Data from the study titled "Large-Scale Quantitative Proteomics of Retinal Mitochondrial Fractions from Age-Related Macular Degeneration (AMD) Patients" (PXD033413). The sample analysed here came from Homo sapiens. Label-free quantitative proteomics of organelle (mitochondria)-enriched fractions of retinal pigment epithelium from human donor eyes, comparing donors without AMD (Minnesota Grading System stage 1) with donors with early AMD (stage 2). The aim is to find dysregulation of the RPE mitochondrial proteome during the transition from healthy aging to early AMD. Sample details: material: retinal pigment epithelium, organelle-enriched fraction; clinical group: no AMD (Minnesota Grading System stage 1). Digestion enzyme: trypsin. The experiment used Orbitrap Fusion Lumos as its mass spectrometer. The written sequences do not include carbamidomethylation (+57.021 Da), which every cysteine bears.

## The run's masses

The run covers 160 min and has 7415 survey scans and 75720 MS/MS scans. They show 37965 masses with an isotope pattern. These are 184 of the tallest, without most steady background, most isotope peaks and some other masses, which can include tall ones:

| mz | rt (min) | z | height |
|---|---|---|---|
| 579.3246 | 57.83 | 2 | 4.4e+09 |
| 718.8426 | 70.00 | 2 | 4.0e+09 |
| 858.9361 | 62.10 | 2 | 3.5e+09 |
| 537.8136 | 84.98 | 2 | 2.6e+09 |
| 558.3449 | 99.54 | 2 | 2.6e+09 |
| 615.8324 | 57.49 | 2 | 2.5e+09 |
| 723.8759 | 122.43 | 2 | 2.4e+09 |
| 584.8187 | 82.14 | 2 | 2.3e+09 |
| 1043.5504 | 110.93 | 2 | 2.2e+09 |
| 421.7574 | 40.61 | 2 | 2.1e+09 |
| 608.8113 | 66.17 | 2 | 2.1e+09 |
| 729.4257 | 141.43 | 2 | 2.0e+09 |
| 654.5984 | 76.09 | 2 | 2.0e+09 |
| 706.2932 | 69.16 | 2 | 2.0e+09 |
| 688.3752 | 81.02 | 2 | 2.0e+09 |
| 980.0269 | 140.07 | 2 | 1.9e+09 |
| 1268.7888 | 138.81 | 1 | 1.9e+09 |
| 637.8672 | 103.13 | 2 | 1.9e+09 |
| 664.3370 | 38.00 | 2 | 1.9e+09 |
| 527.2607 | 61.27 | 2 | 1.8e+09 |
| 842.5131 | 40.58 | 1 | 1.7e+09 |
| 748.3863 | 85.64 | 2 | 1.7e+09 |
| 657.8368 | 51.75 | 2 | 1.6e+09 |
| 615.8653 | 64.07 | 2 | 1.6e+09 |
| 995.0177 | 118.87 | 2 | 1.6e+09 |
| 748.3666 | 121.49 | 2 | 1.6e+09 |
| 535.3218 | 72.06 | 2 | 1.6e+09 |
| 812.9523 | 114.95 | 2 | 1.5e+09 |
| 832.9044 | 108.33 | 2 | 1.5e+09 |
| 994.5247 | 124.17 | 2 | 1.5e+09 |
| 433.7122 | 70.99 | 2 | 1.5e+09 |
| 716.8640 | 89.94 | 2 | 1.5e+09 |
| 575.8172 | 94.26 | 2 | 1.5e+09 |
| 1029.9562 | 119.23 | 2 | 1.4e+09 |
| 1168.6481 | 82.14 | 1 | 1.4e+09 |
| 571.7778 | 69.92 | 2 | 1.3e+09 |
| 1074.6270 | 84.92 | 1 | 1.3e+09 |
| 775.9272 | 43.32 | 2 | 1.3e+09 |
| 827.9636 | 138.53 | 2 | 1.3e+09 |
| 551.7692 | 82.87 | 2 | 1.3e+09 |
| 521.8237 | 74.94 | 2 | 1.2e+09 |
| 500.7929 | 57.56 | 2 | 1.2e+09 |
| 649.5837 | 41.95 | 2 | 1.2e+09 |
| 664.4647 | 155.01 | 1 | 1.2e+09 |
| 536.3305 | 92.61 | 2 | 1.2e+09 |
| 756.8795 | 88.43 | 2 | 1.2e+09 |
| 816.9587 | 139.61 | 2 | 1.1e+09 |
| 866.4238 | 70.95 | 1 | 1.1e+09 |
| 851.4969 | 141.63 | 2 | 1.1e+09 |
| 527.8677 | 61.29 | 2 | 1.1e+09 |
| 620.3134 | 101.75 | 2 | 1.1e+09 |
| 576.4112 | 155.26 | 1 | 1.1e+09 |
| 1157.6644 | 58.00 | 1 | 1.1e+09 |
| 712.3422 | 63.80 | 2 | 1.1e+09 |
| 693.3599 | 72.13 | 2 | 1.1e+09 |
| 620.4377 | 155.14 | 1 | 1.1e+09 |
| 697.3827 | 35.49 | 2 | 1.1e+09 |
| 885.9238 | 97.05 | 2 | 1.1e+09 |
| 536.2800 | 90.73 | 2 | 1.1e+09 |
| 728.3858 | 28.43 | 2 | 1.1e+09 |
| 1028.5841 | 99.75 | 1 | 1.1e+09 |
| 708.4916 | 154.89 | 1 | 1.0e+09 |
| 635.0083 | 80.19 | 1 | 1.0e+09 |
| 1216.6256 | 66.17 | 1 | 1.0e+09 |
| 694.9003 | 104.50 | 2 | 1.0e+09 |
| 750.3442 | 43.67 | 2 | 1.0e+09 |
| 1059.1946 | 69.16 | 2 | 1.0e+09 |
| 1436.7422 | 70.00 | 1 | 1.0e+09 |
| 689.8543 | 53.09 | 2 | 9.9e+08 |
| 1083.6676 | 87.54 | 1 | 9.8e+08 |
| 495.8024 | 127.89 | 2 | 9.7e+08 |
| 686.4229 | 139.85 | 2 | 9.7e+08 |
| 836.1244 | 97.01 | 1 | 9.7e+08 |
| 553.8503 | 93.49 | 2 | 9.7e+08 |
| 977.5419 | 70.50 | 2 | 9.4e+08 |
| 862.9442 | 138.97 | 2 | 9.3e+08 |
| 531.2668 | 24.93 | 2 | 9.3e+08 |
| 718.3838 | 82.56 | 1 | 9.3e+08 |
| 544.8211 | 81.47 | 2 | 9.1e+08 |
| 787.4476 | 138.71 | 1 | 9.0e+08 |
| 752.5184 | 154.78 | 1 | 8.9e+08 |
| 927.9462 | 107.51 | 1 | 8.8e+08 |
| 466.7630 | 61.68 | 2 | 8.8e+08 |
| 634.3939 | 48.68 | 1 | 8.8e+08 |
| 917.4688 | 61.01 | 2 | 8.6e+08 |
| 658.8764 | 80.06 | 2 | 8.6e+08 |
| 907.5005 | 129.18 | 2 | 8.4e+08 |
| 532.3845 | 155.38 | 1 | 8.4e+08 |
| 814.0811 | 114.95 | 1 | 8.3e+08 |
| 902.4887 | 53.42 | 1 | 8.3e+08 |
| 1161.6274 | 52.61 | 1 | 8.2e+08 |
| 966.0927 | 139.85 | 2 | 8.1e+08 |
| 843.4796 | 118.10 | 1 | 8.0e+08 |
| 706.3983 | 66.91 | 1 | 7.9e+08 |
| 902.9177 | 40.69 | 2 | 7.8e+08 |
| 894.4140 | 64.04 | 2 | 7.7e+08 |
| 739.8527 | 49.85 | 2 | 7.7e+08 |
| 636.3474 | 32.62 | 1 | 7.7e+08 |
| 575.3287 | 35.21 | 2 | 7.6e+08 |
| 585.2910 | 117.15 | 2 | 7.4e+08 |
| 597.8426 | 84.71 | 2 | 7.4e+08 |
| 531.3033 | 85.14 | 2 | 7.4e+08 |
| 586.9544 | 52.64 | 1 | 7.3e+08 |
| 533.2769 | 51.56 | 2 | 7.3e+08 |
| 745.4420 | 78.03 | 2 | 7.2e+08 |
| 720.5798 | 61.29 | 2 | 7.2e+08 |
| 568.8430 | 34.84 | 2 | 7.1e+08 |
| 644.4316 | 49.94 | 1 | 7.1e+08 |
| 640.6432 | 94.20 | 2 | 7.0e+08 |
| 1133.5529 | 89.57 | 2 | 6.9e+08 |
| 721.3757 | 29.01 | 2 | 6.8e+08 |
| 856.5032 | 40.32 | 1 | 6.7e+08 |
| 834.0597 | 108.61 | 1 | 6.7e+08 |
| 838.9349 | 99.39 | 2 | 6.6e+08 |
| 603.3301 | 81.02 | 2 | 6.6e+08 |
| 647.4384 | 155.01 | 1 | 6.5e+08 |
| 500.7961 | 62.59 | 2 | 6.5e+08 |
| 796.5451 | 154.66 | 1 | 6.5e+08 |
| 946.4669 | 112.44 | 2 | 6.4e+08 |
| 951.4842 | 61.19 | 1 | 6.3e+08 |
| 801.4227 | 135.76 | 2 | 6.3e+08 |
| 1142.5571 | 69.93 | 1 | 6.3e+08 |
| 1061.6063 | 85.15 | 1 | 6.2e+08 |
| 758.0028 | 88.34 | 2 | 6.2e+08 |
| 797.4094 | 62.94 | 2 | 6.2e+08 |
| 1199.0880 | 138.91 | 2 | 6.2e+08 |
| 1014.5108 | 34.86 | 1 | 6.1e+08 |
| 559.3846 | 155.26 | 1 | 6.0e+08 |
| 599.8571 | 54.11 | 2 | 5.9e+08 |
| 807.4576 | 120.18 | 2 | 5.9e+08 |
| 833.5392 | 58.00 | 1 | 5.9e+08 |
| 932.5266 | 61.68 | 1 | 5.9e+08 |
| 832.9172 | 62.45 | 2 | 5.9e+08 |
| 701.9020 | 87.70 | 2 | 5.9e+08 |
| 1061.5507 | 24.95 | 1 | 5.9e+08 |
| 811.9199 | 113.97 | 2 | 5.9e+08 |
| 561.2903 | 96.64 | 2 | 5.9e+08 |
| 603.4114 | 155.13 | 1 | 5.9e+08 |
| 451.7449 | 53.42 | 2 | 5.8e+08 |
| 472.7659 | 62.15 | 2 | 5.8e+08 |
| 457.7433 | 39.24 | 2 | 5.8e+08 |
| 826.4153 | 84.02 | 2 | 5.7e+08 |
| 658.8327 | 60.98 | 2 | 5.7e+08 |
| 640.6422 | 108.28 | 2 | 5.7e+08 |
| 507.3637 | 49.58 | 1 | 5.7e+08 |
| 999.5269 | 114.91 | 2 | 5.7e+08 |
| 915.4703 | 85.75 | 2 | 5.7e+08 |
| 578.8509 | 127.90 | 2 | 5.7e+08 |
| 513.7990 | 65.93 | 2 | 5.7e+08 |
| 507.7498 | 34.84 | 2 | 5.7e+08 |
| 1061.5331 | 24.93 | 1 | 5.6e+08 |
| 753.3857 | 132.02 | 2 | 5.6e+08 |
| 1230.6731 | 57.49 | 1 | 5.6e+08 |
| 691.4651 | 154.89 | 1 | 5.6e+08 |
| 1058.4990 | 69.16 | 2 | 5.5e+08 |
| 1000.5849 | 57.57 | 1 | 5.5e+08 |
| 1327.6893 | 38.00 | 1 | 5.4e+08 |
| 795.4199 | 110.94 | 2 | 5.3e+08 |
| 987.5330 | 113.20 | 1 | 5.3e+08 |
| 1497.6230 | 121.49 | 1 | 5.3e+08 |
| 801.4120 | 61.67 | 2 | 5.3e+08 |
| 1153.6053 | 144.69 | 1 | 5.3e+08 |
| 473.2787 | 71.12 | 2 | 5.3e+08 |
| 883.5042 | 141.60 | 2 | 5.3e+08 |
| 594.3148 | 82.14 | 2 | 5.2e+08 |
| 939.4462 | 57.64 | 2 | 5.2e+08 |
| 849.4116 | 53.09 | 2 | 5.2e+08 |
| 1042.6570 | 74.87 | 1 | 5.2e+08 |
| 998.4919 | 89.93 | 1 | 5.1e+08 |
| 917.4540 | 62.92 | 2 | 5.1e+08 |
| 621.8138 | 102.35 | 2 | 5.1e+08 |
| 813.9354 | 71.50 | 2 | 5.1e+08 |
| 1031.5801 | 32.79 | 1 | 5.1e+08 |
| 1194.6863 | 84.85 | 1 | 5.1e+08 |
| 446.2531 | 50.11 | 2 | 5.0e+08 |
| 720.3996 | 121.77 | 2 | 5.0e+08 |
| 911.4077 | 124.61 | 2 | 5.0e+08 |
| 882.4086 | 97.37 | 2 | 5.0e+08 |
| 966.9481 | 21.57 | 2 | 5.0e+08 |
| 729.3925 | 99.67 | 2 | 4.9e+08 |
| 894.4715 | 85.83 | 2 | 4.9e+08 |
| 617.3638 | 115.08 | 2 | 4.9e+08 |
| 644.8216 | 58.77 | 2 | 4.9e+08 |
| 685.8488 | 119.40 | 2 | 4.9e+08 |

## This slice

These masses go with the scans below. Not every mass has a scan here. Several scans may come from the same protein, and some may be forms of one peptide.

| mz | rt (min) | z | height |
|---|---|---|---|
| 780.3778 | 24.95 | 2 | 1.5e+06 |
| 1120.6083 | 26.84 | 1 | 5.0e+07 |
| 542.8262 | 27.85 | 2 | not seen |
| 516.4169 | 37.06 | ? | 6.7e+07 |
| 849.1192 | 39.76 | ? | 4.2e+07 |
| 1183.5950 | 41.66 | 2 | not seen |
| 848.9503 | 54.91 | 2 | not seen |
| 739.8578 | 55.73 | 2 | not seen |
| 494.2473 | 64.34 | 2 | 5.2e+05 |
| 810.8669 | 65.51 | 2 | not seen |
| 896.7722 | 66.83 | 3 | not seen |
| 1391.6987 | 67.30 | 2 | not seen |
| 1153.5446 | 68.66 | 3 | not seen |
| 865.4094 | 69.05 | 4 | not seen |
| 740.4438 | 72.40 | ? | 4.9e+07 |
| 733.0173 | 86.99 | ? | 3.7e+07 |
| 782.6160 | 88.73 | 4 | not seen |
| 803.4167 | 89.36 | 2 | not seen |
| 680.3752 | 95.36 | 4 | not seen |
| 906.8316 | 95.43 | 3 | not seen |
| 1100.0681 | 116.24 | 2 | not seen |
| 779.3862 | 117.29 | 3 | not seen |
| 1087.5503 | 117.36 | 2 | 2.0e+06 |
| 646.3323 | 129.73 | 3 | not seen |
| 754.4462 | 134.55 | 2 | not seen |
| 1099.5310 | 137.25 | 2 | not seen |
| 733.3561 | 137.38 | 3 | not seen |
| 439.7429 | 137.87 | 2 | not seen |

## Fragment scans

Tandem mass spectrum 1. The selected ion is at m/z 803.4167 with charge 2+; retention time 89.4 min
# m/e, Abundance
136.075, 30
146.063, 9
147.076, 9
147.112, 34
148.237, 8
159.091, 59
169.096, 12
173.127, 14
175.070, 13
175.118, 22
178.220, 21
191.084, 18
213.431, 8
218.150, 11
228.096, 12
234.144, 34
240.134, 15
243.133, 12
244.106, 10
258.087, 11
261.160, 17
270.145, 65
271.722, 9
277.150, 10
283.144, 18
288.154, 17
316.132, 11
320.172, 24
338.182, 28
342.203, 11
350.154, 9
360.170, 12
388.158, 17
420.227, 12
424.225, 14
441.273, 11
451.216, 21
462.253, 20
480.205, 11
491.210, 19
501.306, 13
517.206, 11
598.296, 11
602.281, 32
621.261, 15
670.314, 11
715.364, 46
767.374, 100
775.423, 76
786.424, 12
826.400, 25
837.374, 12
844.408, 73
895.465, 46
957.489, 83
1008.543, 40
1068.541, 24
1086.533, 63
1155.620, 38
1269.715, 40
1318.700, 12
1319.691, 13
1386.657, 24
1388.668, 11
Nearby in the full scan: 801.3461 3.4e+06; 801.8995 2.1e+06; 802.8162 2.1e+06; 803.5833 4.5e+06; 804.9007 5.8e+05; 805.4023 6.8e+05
Peptide call: SSLYFLKPSYWSK
Confidence in the match: confident, 99%
From: Cholesterol transporter ABCA5 (ABCA5, Q8WWZ7)
Assigned peaks:
767.374 y6
270.145 b3-H2O
159.091 immonium W
895.465 y7
1008.543 y8
1155.620 y9
234.144 y2
147.112 y1
136.075 immonium Y
451.216 b4
288.154 b3
621.261 internal PSYWS
424.225 internal LYF
175.070 b2
1318.700 y10
420.227 y3
598.296 b5
670.314 y5
147.076 a2

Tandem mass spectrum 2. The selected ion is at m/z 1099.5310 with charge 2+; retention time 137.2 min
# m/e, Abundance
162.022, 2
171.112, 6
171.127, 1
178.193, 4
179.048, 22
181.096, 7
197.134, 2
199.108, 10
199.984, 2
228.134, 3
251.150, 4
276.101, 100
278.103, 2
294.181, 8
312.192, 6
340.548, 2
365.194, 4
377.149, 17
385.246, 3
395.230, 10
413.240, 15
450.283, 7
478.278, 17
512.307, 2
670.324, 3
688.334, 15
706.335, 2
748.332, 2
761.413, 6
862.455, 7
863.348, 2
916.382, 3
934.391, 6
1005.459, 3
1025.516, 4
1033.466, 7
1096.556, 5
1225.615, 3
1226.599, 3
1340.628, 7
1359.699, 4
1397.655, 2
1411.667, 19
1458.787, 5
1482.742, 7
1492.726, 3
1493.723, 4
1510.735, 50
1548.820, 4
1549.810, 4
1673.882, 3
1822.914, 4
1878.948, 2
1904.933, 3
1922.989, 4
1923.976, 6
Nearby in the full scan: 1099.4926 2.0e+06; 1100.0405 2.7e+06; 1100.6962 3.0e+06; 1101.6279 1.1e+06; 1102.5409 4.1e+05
Peptide call: HLGGIPWTYAEDAVPTLTPC
Confidence in the match: confident, 99%
From: Cytochrome b-c1 complex subunit 1, mitochondrial (UQCRC1, P31930)
Assigned peaks:
276.101 y2
1510.735 b14
179.048 y1
1411.667 b13
478.278 b5
377.149 y3
688.334 y6
413.240 internal PTLT
199.108 internal PT
294.181 internal PTL-H2O
1340.628 b12
450.283 a5
862.455 b8
181.096 internal PT-H2O
1482.742 a14
312.192 internal PTL
171.112 internal LG
761.413 b7
1096.556 b10
1025.516 b9
1493.723 b14-H2O 13C
251.150 b2
365.194 b4
1492.726 b14-H2O
228.134 internal LGG
670.324 y6-H2O
748.332 internal PWTYAE
706.335 b13++

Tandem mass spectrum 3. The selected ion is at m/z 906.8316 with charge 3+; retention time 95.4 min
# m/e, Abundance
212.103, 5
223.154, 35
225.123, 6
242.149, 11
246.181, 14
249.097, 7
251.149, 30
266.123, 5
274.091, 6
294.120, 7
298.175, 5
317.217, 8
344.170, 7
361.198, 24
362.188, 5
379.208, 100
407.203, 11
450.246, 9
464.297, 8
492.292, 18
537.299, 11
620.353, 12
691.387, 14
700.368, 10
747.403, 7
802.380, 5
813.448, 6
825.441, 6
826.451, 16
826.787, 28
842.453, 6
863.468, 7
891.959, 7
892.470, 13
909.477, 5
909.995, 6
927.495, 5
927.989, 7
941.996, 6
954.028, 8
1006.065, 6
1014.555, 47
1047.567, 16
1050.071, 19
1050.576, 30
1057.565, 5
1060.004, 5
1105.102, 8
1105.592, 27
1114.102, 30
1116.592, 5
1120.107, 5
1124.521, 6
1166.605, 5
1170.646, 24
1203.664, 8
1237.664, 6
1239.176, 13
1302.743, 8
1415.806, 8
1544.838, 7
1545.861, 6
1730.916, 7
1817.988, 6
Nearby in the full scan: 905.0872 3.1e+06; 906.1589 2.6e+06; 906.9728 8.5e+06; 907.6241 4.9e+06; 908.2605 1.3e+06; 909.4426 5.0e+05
Peptide call: LQHIQAPLSWELVRPHIYGYAVK
Confidence in the match: confident, 99%
From: Thiol S-methyltransferase TMT1A (TMT1A, Q9H8H3)
Assigned peaks:
379.208 b3
1014.555 y17++
223.154 internal HI-CO
1050.576 y18++ 13C
251.149 internal HI
1114.102 y19++
826.787 y21+++ 13C
1105.592 y19-NH3++
1170.646 y20++
361.198 b3-H2O
1050.071 y18++
492.292 b4
826.451 y21+++
1047.567 y9
691.387 b6
246.181 y2
1239.176 y21++
620.353 b5
537.299 y5
242.149 b2
700.368 y6
450.246 internal HIQA
464.297 a4
1203.664 y10
1105.102 y19-H2O++
1415.806 y12
317.217 y3
1302.743 y11
1544.838 y13
1730.916 y14
813.448 y7
225.123 b2-NH3
1817.988 y15
266.123 internal QH
362.188 b3-NH3
1120.107 b19++
909.477 y15++
298.175 internal PLS

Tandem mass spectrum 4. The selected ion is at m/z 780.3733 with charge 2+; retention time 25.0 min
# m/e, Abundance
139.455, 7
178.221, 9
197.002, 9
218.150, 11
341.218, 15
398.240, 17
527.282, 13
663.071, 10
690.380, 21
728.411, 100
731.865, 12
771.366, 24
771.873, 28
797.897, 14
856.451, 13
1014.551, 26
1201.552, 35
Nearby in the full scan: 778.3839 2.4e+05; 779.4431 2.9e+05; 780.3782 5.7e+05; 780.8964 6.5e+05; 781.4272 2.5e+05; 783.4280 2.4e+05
Peptide call: ETKSEETLDEGPPK
Confidence in the match: fairly confident, 90%
From: Peptidyl-prolyl cis-trans isomerase FKBP3 (FKBP3, Q00688)
Assigned peaks:
1201.552 y11
771.873 p-H2O++ 13C
771.366 p-H2O++
398.240 y4
341.218 y3
527.282 y5

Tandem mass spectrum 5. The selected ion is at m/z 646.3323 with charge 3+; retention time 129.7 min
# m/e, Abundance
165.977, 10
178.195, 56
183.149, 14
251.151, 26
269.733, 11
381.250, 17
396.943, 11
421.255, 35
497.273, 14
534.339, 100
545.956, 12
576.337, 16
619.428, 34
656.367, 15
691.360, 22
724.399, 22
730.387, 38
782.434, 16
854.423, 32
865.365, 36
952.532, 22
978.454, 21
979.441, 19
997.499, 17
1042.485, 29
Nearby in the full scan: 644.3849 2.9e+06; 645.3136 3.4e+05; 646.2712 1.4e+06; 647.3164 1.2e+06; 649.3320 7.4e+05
Peptide call: VPALIQCLGMYDSSLAAK
Confidence in the match: fairly confident, 90%
From: Peroxisomal acyl-coenzyme A oxidase 3 (ACOX3, O15254)
Assigned peaks:
854.423 y8
1042.485 y10
691.360 y7
952.532 b9
381.250 b4
782.434 b7
576.337 y6

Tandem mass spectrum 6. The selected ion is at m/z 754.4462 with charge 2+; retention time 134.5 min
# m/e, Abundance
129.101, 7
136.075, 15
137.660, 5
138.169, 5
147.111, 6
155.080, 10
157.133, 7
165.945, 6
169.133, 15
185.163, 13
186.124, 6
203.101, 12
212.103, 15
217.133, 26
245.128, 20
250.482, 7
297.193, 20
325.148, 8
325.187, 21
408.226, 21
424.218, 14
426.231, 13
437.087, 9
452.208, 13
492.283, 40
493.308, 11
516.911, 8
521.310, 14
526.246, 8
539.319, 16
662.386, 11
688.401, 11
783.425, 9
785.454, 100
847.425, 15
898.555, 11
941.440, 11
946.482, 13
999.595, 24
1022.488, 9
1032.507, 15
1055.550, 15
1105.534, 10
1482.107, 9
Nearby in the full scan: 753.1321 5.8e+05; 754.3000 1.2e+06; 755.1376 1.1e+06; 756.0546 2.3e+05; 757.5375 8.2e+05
Peptide call: ALPGGLTLPPVPFTK
Confidence in the match: confident, 99%
From: Trafficking protein particle complex subunit 9 (TRAPPC9, Q96Q05)
Assigned peaks:
785.454 y7
492.283 y4
999.595 y9
325.187 internal LPGG
539.319 internal PGGLTL
212.103 internal PGG
426.231 internal PGGLT
898.555 y8
688.401 y6
662.386 y13++
129.101 y1-H2O
157.133 a2
147.111 y1

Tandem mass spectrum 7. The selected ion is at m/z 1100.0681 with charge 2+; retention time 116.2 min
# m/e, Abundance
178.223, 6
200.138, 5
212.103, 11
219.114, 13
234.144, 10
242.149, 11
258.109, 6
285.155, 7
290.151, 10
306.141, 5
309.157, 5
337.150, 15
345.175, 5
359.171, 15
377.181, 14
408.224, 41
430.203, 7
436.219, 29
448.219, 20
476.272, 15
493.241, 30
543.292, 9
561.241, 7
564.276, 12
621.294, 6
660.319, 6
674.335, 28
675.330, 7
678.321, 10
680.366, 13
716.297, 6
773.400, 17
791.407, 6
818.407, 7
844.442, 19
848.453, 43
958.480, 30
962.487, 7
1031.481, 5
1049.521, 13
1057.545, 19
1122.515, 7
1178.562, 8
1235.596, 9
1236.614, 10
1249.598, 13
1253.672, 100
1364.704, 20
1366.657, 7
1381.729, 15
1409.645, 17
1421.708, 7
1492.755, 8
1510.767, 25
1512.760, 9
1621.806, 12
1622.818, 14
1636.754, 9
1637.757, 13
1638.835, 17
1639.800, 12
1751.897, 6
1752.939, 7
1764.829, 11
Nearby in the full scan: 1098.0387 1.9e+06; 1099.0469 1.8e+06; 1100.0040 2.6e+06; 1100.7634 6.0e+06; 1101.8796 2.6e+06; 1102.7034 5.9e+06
Peptide call: ASAFALQEQPVVNAVID(-h2o)DTTK
Confidence in the match: doubtful, 30%
Could also be: ASAFALQEQPVVNAVIDD(-h2o)TTK, doubtful, 30%; ASAFALQEQPVVNAVIDDT(-h2o)TK, doubtful, 10%; ASAFALQEQPVVNAVIDDTT(-h2o)K, doubtful, 10%
The fragments leave the site open.
From: Dihydrolipoyllysine-residue succinyltransferase component of 2-oxoglutarate dehydrogenase complex, mitochondrial (DLST, P36957)
Assigned peaks, assuming the first:
1253.672 y12
958.480 y9
674.335 y6
1510.767 y14
1364.704 y13-NH3
448.219 b5
844.442 y8
1057.545 y10
773.400 y7
1638.835 y15
1381.729 y13
359.171 b4-H2O
377.181 b4
1622.818 y15-NH3 13C
219.114 internal AF
1621.806 y15-NH3
212.103 b3-H2O
242.149 internal LQ
290.151 internal AFA
543.292 b6-H2O
1492.755 y14-H2O
818.407 b8
561.241 y5
430.203 b5-H2O
285.155 internal VNA
258.109 internal QE
1751.897 y16
306.141 internal SAF

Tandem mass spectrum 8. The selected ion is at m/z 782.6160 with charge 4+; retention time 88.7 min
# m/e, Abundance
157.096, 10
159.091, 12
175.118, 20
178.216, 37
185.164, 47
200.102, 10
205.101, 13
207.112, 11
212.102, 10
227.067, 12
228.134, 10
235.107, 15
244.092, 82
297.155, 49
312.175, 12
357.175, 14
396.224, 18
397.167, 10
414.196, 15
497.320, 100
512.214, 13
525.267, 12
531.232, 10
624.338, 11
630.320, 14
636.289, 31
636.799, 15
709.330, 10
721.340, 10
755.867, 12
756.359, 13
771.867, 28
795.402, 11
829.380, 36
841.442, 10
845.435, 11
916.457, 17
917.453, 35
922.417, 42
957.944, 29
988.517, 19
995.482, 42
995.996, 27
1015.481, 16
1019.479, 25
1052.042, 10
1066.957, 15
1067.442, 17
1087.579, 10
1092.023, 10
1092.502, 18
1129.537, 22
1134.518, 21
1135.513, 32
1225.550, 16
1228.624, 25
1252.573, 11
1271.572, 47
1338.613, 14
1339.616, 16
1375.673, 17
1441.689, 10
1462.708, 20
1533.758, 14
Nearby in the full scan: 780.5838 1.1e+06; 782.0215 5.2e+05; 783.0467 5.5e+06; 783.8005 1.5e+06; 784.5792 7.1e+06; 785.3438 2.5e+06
Peptide call: LDPAQVYASGPNAWDTAVHDASEEYKHR
Confidence in the match: confident, 99%
From: Transmembrane protein 222 (TMEM222, Q9H0R3)
Assigned peaks:
297.155 internal PAQ
1271.572 y10
922.417 y15++
829.380 y14++
1135.513 y20++
636.289 y10++
957.944 y16++
771.867 y13++
1019.479 y8
1134.518 y9
175.118 y1
396.224 internal PAQV
630.320 internal PAQVYA
312.175 y2
525.267 b5
159.091 immonium W
624.338 b6
1252.573 y22++
709.330 y18+++
1441.689 y12
721.340 y12++

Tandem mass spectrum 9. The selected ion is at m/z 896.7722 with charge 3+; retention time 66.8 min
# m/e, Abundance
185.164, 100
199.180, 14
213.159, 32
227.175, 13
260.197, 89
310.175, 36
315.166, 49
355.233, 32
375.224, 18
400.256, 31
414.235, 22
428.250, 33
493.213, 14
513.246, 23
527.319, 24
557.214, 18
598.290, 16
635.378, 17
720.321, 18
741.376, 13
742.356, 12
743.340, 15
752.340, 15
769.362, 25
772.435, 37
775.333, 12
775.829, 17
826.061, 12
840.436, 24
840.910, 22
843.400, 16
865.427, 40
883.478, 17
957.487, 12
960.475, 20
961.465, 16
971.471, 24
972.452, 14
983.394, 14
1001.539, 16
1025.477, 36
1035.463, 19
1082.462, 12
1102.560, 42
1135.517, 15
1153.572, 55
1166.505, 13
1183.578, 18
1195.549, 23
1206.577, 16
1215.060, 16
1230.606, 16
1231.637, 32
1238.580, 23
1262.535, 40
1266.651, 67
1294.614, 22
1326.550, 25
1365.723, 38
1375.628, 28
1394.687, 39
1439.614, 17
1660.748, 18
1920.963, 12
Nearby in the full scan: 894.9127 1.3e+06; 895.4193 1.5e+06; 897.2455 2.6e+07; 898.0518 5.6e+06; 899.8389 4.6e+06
Peptide call: LVSGM(ox)QHPGSAGGVYETTQHFIDIK
Confidence in the match: fairly confident, 90%
From: Protein ERGIC-53 (LMAN1, P49257)
Assigned peaks:
185.164 a2
260.197 y2
1394.687 y11
772.435 y6
213.159 b2
1231.637 y10
769.362 b7
1195.549 b13
513.246 internal HFID
1238.580 y23++
1294.614 b14
960.475 y18++
375.224 y3
635.378 y5
1206.577 y23-CH4SO++
1001.539 y8
1215.060 b23++
752.340 b7-NH3
826.061 y23+++

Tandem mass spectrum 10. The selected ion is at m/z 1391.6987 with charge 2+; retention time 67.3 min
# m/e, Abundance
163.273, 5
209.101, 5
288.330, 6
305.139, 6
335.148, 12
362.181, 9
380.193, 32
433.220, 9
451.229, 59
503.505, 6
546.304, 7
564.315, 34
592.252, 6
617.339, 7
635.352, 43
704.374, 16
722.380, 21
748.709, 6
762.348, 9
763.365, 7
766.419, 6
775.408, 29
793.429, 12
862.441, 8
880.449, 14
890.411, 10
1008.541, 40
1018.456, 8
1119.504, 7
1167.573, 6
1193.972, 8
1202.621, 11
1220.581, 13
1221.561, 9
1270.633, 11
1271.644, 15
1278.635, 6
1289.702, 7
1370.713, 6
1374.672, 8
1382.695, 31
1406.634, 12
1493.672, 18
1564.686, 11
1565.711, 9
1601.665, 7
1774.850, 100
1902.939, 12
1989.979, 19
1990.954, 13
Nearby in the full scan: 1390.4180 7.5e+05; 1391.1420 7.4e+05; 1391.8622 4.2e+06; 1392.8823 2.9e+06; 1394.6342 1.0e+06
Peptide call: EIHALASASKPLASWTTQQGIQECR
Confidence in the match: confident, 99%
From: Peroxisomal acyl-coenzyme A oxidase 3 (ACOX3, O15254)
Assigned peaks:
1774.850 y15
451.229 b4
635.352 b6
1008.541 b10
564.315 b5
380.193 b3
1382.695 p-H2O++
775.408 b8-H2O
722.380 b7
1989.979 y17
1493.672 y12
704.374 b7-H2O
880.449 b9
1220.581 y10
793.429 b8
1406.634 y11
335.148 y2
1902.939 y16
1270.633 y23++
890.411 y7
362.181 b3-H2O
762.348 y6
433.220 b4-H2O
1018.456 y8
862.441 b9-H2O
617.339 b6-H2O
1289.702 b13
1119.504 y9
546.304 b5-H2O
592.252 y4
209.101 internal HA

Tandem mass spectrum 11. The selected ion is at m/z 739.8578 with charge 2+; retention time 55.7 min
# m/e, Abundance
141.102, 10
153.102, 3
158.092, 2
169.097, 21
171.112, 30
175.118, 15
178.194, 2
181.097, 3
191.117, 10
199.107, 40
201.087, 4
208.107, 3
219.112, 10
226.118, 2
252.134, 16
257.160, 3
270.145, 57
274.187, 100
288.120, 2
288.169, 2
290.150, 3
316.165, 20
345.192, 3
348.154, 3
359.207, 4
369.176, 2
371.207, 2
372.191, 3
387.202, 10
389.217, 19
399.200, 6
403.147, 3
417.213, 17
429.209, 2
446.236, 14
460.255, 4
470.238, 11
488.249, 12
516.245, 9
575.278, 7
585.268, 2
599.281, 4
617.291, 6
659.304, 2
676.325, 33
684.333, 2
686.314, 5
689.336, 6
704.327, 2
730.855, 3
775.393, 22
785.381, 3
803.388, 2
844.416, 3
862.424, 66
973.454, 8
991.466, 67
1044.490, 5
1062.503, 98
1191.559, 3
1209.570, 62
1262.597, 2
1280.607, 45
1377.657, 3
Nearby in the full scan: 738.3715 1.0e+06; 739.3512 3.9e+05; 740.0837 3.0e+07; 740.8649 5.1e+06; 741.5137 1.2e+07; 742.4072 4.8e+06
Peptide call: TPAFAESVTEGDVR
Confidence in the match: confident, 99%
From: Dihydrolipoyllysine-residue succinyltransferase component of 2-oxoglutarate dehydrogenase complex, mitochondrial (DLST, P36957)
Assigned peaks:
274.187 y2
1062.503 y10
991.466 y9
862.424 y8
1209.570 y11
270.145 b3
1280.607 y12
199.107 b2
676.325 y6
171.112 a2
775.393 y7
169.097 internal PA
316.165 internal PAF
389.217 y3
417.213 b4
252.134 b3-H2O
175.118 y1
446.236 y4
488.249 b5
470.238 b5-H2O
387.202 internal PAFA
141.102 internal PA-CO
219.112 internal AF
191.117 internal AF-CO
516.245 internal PAFAE
973.454 y9-H2O
575.278 y5
617.291 b6
689.336 y13++
399.200 b4-H2O
686.314 b7-H2O
1044.490 y10-H2O
599.281 b6-H2O
460.255 a5
201.087 internal AE
290.150 internal AFA
1191.559 y11-H2O
348.154 internal FAE
181.097 b2-H2O
257.160 y2-NH3
785.381 b8-H2O
372.191 y3-NH3
1377.657 y13
730.855 p-H2O++
844.416 y8-H2O
403.147 internal TEGD
429.209 y4-NH3
371.207 y3-H2O
659.304 y6-NH3
288.120 internal AES
704.327 b7
158.092 y1-NH3
1262.597 y12-H2O
803.388 b8

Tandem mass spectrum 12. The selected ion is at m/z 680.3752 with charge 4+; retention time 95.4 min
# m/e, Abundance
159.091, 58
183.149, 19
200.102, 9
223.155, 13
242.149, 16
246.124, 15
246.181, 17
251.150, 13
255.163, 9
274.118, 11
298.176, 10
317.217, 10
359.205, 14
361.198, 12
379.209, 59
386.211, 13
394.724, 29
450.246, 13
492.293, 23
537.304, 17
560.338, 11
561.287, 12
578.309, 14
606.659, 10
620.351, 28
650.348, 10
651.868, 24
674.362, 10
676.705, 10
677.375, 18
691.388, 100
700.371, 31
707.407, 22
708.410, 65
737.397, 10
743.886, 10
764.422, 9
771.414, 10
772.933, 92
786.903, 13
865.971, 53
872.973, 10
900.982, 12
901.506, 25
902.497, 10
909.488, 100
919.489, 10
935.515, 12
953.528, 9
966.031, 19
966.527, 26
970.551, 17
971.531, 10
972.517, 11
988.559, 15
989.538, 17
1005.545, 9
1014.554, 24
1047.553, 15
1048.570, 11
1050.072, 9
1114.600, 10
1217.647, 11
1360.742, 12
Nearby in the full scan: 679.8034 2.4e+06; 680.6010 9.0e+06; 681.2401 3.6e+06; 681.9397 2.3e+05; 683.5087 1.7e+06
Same neutral mass as scan 3, in a different charge state and at about the same time. The peaks in common include scan 3's y2, y3, y5, y6, y9, y15++, y17++ and y18++.
Peptide call: LQHIQAPLSWELVRPHIYGYAVK
Confidence in the match: confident, 99%
From: Thiol S-methyltransferase TMT1A (TMT1A, Q9H8H3)
Assigned peaks:
909.488 y15++
691.388 b6
772.933 y13++
708.410 y12++
379.209 b3
159.091 immonium W
865.971 y14++
700.371 y6
394.724 b7++
620.351 b5
966.527 y16++ 13C
651.868 y11++
1014.554 y17++
492.293 b4
966.031 y16++
246.181 y2
970.551 b9-H2O
537.304 y5
242.149 b2
988.559 b9
1047.553 y9
246.124 internal SW-CO
251.150 internal HI
386.211 b7-NH3++
223.155 internal HI-CO
450.246 internal HIQA
361.198 b3-H2O
900.982 y15-NH3++
274.118 internal SW
676.705 y17+++
317.217 y3
606.659 y15+++
771.414 b7-NH3
298.176 internal PLS
674.362 b6-NH3
971.531 b9-NH3
764.422 y13-NH3++
1050.072 y18++
1005.545 y17-H2O++
953.528 b16++
Probably co-isolated: AGAVGAHLPASGLDIFGDLKK, charge 3, m/z 679.71; its peaks: b3 200.102, y5 560.338, b8 677.375, y6 707.407, y8 935.515, y13 1360.742

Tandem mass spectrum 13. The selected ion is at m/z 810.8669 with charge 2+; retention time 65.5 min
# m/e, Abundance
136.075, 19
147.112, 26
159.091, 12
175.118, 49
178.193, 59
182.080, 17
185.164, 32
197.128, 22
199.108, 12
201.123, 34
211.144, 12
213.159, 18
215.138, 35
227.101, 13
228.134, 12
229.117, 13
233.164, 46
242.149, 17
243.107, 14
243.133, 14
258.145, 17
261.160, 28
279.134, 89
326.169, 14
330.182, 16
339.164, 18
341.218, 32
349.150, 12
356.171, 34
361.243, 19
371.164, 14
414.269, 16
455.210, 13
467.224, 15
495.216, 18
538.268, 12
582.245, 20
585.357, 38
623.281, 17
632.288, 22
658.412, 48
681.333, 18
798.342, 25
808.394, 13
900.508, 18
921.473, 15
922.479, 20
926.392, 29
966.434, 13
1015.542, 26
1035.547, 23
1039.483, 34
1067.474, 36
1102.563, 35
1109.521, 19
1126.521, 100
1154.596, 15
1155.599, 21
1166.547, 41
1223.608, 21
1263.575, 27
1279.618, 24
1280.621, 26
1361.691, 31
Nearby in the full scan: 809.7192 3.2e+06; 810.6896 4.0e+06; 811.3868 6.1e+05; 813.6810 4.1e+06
Peptide call: DLEHSLQMEAYER
Confidence in the match: confident, 99%
From: Serine/threonine-protein kinase MRCK beta (CDC42BPB, Q9Y5S2)
Assigned peaks:
1126.521 y9
175.118 y1
1039.483 y8
201.123 a2
926.392 y7
1263.575 y10
798.342 y6
632.288 y10++
582.245 b5
136.075 immonium Y
495.216 b4
339.164 b6-H2O++
623.281 y10-H2O++
467.224 y3
229.117 b2
538.268 y4

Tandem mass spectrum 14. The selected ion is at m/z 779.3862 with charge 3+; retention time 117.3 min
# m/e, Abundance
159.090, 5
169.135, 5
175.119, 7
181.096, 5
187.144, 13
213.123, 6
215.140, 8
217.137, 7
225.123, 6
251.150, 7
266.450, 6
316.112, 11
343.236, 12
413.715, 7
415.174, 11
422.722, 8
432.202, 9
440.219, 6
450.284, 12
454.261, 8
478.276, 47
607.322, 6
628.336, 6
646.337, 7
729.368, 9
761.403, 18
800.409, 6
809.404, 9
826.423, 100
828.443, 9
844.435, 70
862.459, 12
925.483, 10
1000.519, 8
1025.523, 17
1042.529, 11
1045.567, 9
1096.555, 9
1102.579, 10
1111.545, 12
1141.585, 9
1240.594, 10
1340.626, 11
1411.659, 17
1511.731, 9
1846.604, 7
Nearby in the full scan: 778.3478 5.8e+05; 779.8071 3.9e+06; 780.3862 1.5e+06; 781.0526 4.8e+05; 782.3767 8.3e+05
Against scan 2, this peptide measures about 138.09 Da heavier. Shared peaks include that scan's b2, b5, b7, b8, b9, b10, b12 and b13. Shifted by that mass: that scan's y6 to 826.423 (y7 here).
Peptide call: HLGGIPWTYAEDAVPT(-h2o)LTPCR
Confidence in the match: leaning, 80%
Could also be: HLGGIPWTYAEDAVPTLT(-h2o)PCR, doubtful, 10%
The fragments leave the site open.
From: Cytochrome b-c1 complex subunit 1, mitochondrial (UQCRC1, P31930)
Assigned peaks, assuming the first:
826.423 y7
844.435 b8-H2O
478.276 b5
761.403 b7
1025.523 b9
1411.659 b13
187.144 internal LT-CO
862.459 b8
1111.545 y10
450.284 a5
316.112 internal AED
1340.626 b12
415.174 y3-NH3
1240.594 y11
925.483 y8
1096.555 b10
432.202 y3
729.368 y6
809.404 y7-NH3
422.722 b8-H2O++
215.140 internal LT
175.119 y1
413.715 y7++
251.150 b2
646.337 y5
181.096 internal PT(-h2o)
159.090 immonium W

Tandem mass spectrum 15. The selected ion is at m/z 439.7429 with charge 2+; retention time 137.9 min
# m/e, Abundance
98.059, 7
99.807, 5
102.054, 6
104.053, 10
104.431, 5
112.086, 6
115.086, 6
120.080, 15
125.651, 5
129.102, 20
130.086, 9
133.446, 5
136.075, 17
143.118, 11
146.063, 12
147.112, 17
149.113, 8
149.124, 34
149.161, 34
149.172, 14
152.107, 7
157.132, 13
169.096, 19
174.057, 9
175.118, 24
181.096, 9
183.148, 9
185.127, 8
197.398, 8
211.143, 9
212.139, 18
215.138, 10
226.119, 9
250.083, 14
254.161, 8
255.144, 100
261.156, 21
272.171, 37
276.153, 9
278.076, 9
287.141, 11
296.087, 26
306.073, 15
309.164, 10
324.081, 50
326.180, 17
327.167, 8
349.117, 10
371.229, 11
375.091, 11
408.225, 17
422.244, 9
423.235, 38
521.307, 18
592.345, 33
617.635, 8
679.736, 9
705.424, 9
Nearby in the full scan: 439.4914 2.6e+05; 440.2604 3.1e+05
Peptide call: (ac)-MIALFNK
Confidence in the match: confident, 99%
From: ADP-ribosylation factor-like protein 8A (ARL8A, Q96BM9)
Assigned peaks:
592.345 y5
261.156 y2
129.102 y1-H2O
521.307 y4
147.112 y1
408.225 y3
120.080 immonium F
146.063 a1
287.141 b2
104.053 immonium M
705.424 y6
174.057 b1
130.086 y1-NH3

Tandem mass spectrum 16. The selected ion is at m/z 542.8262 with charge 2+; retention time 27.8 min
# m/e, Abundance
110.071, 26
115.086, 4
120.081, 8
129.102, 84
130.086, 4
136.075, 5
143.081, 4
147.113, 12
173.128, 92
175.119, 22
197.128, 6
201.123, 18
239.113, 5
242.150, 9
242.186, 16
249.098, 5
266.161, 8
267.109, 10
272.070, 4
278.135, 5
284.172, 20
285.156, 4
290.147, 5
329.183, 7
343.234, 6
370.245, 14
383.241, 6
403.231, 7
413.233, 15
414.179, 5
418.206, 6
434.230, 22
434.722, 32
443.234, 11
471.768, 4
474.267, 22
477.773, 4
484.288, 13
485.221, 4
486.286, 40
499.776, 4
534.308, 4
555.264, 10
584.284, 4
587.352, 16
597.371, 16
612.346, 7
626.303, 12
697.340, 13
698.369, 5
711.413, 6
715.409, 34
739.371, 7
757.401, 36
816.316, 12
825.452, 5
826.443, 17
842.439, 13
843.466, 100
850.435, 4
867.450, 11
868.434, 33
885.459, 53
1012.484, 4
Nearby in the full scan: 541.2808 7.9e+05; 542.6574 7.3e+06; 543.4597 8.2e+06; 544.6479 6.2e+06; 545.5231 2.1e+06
Peptide call: IKQQIALDR
Confidence in the match: confident, 99%
From: UBX domain-containing protein 4 (UBXN4, Q92575)
Assigned peaks:
843.466 y7
486.286 y8++
715.409 y6
474.267 y4
175.119 y1
826.443 y7-NH3
587.352 y5
242.186 b2
413.233 y7-H2O++
370.245 b3
403.231 y3
290.147 y2
825.452 y7-H2O
477.773 y8-NH3++
Probably co-isolated: SIQCLTVHK, charge 2, m/z 543.29; its peaks: y1 147.113, b2 201.123, y2 284.172, b3 329.183, y3 383.241, y4 484.288, y5 597.371, y6 757.401, y7 885.459

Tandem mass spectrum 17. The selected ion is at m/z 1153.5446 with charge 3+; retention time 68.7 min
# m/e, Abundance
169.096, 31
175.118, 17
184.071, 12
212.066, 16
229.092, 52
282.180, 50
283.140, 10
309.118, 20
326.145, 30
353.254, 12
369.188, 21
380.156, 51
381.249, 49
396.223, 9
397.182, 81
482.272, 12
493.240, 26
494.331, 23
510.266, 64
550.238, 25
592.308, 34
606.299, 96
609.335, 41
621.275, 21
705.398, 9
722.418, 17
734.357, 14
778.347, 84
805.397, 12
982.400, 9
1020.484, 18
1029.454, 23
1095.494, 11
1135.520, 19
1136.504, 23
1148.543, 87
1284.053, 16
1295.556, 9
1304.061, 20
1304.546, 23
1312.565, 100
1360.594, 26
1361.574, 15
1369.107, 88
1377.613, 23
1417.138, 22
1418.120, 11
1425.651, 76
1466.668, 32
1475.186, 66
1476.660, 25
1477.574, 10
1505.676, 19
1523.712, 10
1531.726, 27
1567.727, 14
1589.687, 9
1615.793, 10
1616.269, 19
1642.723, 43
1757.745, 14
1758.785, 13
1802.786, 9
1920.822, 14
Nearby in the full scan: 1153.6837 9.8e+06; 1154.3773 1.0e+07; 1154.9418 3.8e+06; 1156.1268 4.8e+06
Peptide call: NNPAIVIIGNN(-nh3)GQIHYDHQNDGASQALASCQR
Confidence in the match: doubtful, 30%
Could also be: NNPAIVIIGN(-nh3)NGQIHYDHQNDGASQALASCQR, doubtful, 30%; NNPAIVIIGNNGQ(-nh3)IHYDHQNDGASQALASCQR, doubtful, 15%; anything else, doubtful, 25%
The fragments leave the site open.
From: Protein ERGIC-53 (LMAN1, P49257), if the peptide is right
Assigned peaks, assuming the first:
1312.565 y24++
1369.107 y25++
1148.543 y11
397.182 b4
1425.651 y26++
1475.186 y27++
510.266 b5
229.092 b2
380.156 b4-NH3
282.180 internal PAI
381.249 internal PAIV
1642.723 y15
609.335 b6
592.308 b6-NH3
1466.668 y27-NH3++
169.096 internal PA
326.145 b3
1531.726 y28++
493.240 b5-NH3
1360.594 y13-NH3
550.238 y4
1377.613 y13
494.331 internal PAIVI
1417.138 y26-NH3++
369.188 a4
621.275 y5
309.118 b3-NH3
1304.061 y24-NH3++
1505.676 y14
1020.484 y9
175.118 y1
722.418 b7
212.066 b2-NH3
1284.053 y23++
1757.745 y16
1920.822 y17
734.357 y6
805.397 y7
482.272 a5
283.140 internal NPA
705.398 b7-NH3
396.223 internal NPAI

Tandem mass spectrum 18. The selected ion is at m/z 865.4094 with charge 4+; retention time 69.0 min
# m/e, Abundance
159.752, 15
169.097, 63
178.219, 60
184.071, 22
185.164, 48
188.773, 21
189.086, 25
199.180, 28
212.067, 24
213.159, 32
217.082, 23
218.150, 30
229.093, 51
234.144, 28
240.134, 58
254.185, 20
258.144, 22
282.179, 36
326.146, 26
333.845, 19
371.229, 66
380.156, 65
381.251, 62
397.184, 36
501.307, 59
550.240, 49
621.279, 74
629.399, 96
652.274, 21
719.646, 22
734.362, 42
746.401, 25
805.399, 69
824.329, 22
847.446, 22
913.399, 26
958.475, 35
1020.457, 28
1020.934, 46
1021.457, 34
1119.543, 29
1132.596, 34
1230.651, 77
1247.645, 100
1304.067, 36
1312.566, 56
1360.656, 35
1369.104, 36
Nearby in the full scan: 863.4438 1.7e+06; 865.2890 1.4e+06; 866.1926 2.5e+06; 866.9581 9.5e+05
Peptide call: NNPAIVIIGNNGQIHYDHQN(-nh3)DGASQALASCQR
Confidence in the match: doubtful, 15%
Could also be: NNPAIVIIGNNGQIHYDHQ(-nh3)NDGASQALASCQR, doubtful, 10%; NNPAIVIIGNNGQIHYDHQNDGASQ(-nh3)ALASCQR, doubtful, 10%; anything else, leaning, 65%
The fragments leave the site open.
From: Protein ERGIC-53 (LMAN1, P49257), if the peptide is right
Assigned peaks, assuming the first:
621.279 y5
805.399 y7
380.156 b4-NH3
381.251 internal PAIV
1312.566 y24++
229.093 b2
550.240 y4
1020.934 y18++
734.362 y6
282.179 internal PAI
397.184 b4
1369.104 y25++
1304.067 y24-NH3++
326.146 b3
212.067 b2-NH3

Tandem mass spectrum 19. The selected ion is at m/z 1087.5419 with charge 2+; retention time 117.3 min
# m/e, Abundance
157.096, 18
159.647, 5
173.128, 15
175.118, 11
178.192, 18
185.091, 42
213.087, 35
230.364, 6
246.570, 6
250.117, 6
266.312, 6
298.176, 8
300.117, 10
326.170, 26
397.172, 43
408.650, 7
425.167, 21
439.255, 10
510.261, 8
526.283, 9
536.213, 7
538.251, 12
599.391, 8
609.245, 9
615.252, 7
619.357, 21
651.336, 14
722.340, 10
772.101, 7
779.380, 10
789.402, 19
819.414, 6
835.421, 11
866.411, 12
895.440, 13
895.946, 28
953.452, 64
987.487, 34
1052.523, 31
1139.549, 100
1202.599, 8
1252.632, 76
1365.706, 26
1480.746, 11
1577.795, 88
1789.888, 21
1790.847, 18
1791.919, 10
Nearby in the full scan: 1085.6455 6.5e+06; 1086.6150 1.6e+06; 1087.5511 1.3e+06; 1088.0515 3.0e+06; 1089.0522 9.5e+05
Peptide call: SLPSPDPDILSVSSCPALYR
Confidence in the match: confident, 99%
From: Stromal interaction molecule 2 (STIM2, Q9P246)
Assigned peaks:
1139.549 y10
1577.795 y14
1252.632 y11
953.452 y8
397.172 internal PSPD
185.091 internal PS
213.087 internal PD
987.487 y18++
1052.523 y9
895.946 y16++ 13C
1365.706 y12
326.170 internal PDI
619.357 y5
1789.888 y16
425.167 internal PDPD
789.402 y14++
157.096 internal PS-CO
173.128 a2
651.336 internal PDPDIL
895.440 y16++
538.251 internal PDPDI
866.411 y7
175.118 y1
1480.746 y13
439.255 internal PDIL
300.117 internal SPD
779.380 y6
526.283 internal PDILS
298.176 b3

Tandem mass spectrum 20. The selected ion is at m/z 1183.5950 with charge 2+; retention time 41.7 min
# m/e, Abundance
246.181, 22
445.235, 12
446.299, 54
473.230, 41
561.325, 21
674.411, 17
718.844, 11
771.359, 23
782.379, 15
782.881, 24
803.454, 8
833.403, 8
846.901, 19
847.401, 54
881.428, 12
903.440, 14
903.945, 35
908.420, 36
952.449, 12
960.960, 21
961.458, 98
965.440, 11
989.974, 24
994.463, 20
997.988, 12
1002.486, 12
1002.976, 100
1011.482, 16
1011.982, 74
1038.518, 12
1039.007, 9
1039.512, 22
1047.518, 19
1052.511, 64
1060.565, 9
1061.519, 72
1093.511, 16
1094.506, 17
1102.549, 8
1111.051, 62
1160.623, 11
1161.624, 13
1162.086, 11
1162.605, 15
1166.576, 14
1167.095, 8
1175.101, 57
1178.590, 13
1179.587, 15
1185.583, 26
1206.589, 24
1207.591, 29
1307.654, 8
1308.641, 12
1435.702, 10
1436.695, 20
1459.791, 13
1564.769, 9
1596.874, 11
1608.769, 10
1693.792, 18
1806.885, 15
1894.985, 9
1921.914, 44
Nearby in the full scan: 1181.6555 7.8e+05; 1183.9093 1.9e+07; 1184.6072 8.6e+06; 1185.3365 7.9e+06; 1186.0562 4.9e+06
Peptide call: RGAGM(ox)PGQHGQITQQELDTVVK
Confidence in the match: leaning, 70%
Could also be: RGAGMP(ox)GQHGQITQQELDTVVK, doubtful, 30%
The fragments leave the site open.
From: Protein ERGIC-53 (LMAN1, P49257)
Assigned peaks, assuming the first:
1002.976 b19-NH3++
1052.511 b20-NH3++
1175.101 p-NH3++
446.299 y4
908.420 b9
1207.591 b12 13C
782.881 b15++ 13C
1206.589 b12
771.359 b8
246.181 y2
561.325 y5
960.960 b18++
846.901 b16++
674.411 y6
1094.506 b11 13C
1011.482 b19++
1093.511 b11
1179.587 a12 13C
782.379 b15++
903.440 b17++
1178.590 a12
1161.624 y10 13C
1002.486 b19-H2O++
952.449 b18-NH3++
1160.623 y10
965.440 b10
1435.702 b14
803.454 y7

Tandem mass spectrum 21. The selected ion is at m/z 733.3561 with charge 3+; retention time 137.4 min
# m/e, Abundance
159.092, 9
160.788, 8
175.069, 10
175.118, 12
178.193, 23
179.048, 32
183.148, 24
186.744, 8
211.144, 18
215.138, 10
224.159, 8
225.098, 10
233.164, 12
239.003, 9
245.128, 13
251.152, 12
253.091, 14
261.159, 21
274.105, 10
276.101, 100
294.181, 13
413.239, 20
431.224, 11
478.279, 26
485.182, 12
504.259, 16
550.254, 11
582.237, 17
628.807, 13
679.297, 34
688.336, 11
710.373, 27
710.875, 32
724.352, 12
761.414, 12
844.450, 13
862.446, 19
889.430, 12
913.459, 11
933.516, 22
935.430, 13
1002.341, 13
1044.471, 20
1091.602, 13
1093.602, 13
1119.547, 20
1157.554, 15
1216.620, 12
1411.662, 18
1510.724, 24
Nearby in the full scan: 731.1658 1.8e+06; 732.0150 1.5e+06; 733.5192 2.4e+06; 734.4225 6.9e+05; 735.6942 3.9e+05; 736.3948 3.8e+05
Same neutral mass as scan 2, in a different charge state and at about the same time. The peaks in common include that scan's b5, b7, b8, b13, b14, y1, y2 and y6.
Peptide call: HLGGIPWTYAEDAVPTLTPC
Confidence in the match: fairly confident, 90%
From: Cytochrome b-c1 complex subunit 1, mitochondrial (UQCRC1, P31930)
Assigned peaks:
276.101 y2
179.048 y1
478.279 b5
1510.724 b14
413.239 internal PTLT
862.446 b8
1411.662 b13
504.259 b9-H2O++
844.450 b8-H2O
761.414 b7
251.152 b2
688.336 y6
159.092 immonium W

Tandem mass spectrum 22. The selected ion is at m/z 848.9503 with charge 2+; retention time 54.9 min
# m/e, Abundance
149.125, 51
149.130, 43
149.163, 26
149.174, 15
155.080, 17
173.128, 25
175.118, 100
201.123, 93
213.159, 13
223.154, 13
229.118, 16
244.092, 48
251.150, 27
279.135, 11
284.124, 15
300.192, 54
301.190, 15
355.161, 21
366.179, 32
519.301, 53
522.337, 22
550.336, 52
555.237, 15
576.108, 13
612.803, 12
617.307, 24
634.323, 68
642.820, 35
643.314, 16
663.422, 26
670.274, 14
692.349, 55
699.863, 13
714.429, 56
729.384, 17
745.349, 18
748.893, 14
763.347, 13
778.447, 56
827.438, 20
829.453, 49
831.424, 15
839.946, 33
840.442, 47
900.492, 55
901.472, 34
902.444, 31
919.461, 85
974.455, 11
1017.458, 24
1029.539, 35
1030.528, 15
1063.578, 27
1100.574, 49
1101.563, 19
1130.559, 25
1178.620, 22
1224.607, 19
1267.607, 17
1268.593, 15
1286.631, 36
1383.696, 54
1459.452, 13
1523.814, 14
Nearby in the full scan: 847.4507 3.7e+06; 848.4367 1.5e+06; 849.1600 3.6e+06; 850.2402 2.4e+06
Peptide call: TVVLHIDGLDDTSRR
Confidence in the match: confident, 99%
From: Armadillo repeat-containing protein 1 (ARMC1, Q9NVT9)
Assigned peaks:
175.118 y1
201.123 b2
919.461 y8
634.323 y5
778.447 b7
300.192 b3
519.301 y4
550.336 b5
840.442 p-NH3++
642.820 y11++
839.946 p-H2O++
366.179 internal HID
902.444 y8-NH3
251.150 internal LH
1063.578 b10
663.422 b6
1130.559 y10-NH3
173.128 a2
1017.458 y9-NH3
617.307 y5-NH3
522.337 a5
1178.620 b11
1267.607 y11-NH3
229.118 internal ID
748.893 y13++
223.154 internal LH-CO
213.159 internal VL

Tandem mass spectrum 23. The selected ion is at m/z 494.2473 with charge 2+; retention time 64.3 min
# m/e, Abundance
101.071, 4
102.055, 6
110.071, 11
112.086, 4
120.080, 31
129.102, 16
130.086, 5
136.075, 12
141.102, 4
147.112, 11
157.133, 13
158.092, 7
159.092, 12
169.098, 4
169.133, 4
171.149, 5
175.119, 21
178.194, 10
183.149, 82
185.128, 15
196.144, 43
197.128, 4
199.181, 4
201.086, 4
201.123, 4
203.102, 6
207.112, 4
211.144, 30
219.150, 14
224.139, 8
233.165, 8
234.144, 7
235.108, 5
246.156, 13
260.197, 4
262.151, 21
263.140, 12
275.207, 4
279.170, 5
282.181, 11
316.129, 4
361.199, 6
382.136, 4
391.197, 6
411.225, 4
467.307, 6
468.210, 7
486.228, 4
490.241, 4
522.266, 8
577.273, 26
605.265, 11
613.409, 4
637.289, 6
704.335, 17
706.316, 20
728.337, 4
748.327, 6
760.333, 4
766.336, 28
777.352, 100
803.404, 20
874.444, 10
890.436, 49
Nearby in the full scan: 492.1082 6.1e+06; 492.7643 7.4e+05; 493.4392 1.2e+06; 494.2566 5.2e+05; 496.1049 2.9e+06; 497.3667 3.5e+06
Peptide call: PLAEWESR
Confidence in the match: confident, 99%
From: Cytochrome b-c1 complex subunit 1, mitochondrial (UQCRC1, P31930)
Assigned peaks:
777.352 y6
183.149 a2
890.436 y7
211.144 b2
577.273 y4
175.119 y1
262.151 y2
706.316 y5
185.128 internal LA
157.133 internal LA-CO
159.092 immonium W
282.181 b3
158.092 y1-NH3
102.055 immonium E
391.197 y3
411.225 b4
201.086 internal AE
760.333 y6-NH3
316.129 internal EW
112.086 immonium R-NH3

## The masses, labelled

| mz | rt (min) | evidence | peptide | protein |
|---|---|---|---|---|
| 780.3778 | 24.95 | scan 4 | ETKSEETLDEGPPK | FKBP3 |
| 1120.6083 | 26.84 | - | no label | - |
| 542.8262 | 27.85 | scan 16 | IKQQIALDR | UBXN4 |
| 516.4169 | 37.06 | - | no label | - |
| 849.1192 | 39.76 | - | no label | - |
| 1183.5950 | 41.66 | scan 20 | RGAGM(ox)PGQHGQITQQELDTVVK (site uncertain) | LMAN1 |
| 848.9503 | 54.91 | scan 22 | TVVLHIDGLDDTSRR | ARMC1 |
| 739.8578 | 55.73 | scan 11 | TPAFAESVTEGDVR | DLST |
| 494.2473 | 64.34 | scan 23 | PLAEWESR | UQCRC1 |
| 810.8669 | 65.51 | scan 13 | DLEHSLQMEAYER | CDC42BPB |
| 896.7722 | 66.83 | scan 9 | LVSGM(ox)QHPGSAGGVYETTQHFIDIK | LMAN1 |
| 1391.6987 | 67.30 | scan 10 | EIHALASASKPLASWTTQQGIQECR | ACOX3 |
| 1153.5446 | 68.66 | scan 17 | NNPAIVIIGNN(-nh3)GQIHYDHQNDGASQALASCQR (only a guess) | LMAN1, if the peptide is right |
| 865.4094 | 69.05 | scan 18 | NNPAIVIIGNNGQIHYDHQN(-nh3)DGASQALASCQR (only a guess) | LMAN1, if the peptide is right |
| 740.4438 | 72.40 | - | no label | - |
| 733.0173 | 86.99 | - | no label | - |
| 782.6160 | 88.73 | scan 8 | LDPAQVYASGPNAWDTAVHDASEEYKHR | TMEM222 |
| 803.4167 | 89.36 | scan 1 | SSLYFLKPSYWSK | ABCA5 |
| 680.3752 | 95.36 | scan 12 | LQHIQAPLSWELVRPHIYGYAVK | TMT1A |
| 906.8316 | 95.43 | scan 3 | LQHIQAPLSWELVRPHIYGYAVK | TMT1A |
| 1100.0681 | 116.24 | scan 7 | ASAFALQEQPVVNAVID(-h2o)DTTK (site uncertain) | DLST |
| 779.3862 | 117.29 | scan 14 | HLGGIPWTYAEDAVPT(-h2o)LTPCR (site uncertain) | UQCRC1 |
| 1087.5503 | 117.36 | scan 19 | SLPSPDPDILSVSSCPALYR | STIM2 |
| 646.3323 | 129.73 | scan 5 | VPALIQCLGMYDSSLAAK | ACOX3 |
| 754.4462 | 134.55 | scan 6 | ALPGGLTLPPVPFTK | TRAPPC9 |
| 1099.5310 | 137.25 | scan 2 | HLGGIPWTYAEDAVPTLTPC | UQCRC1 |
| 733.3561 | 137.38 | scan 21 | HLGGIPWTYAEDAVPTLTPC | UQCRC1 |
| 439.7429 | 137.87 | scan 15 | (ac)-MIALFNK | ARL8A |

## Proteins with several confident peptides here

- Scans 2, 14, 21 and 23: 3 peptides of Cytochrome b-c1 complex subunit 1, mitochondrial (UQCRC1, P31930). These scans cover residues 249-269 and 425-432 of its 480 residues.
- Scans 5 and 10: 2 peptides of Peroxisomal acyl-coenzyme A oxidase 3 (ACOX3, O15254). These scans cover residues 103-120 and 399-423 of its 700 residues.
- Scans 7 and 11: 2 peptides of Dihydrolipoyllysine-residue succinyltransferase component of 2-oxoglutarate dehydrogenase complex, mitochondrial (DLST, P36957). These scans cover residues 75-88 and 287-307 of its 453 residues.
- Scans 9 and 20: 2 peptides of Protein ERGIC-53 (LMAN1, P49257). These scans cover residues 373-394 and 416-440 of its 510 residues. Scans 17 and 18 may belong here too.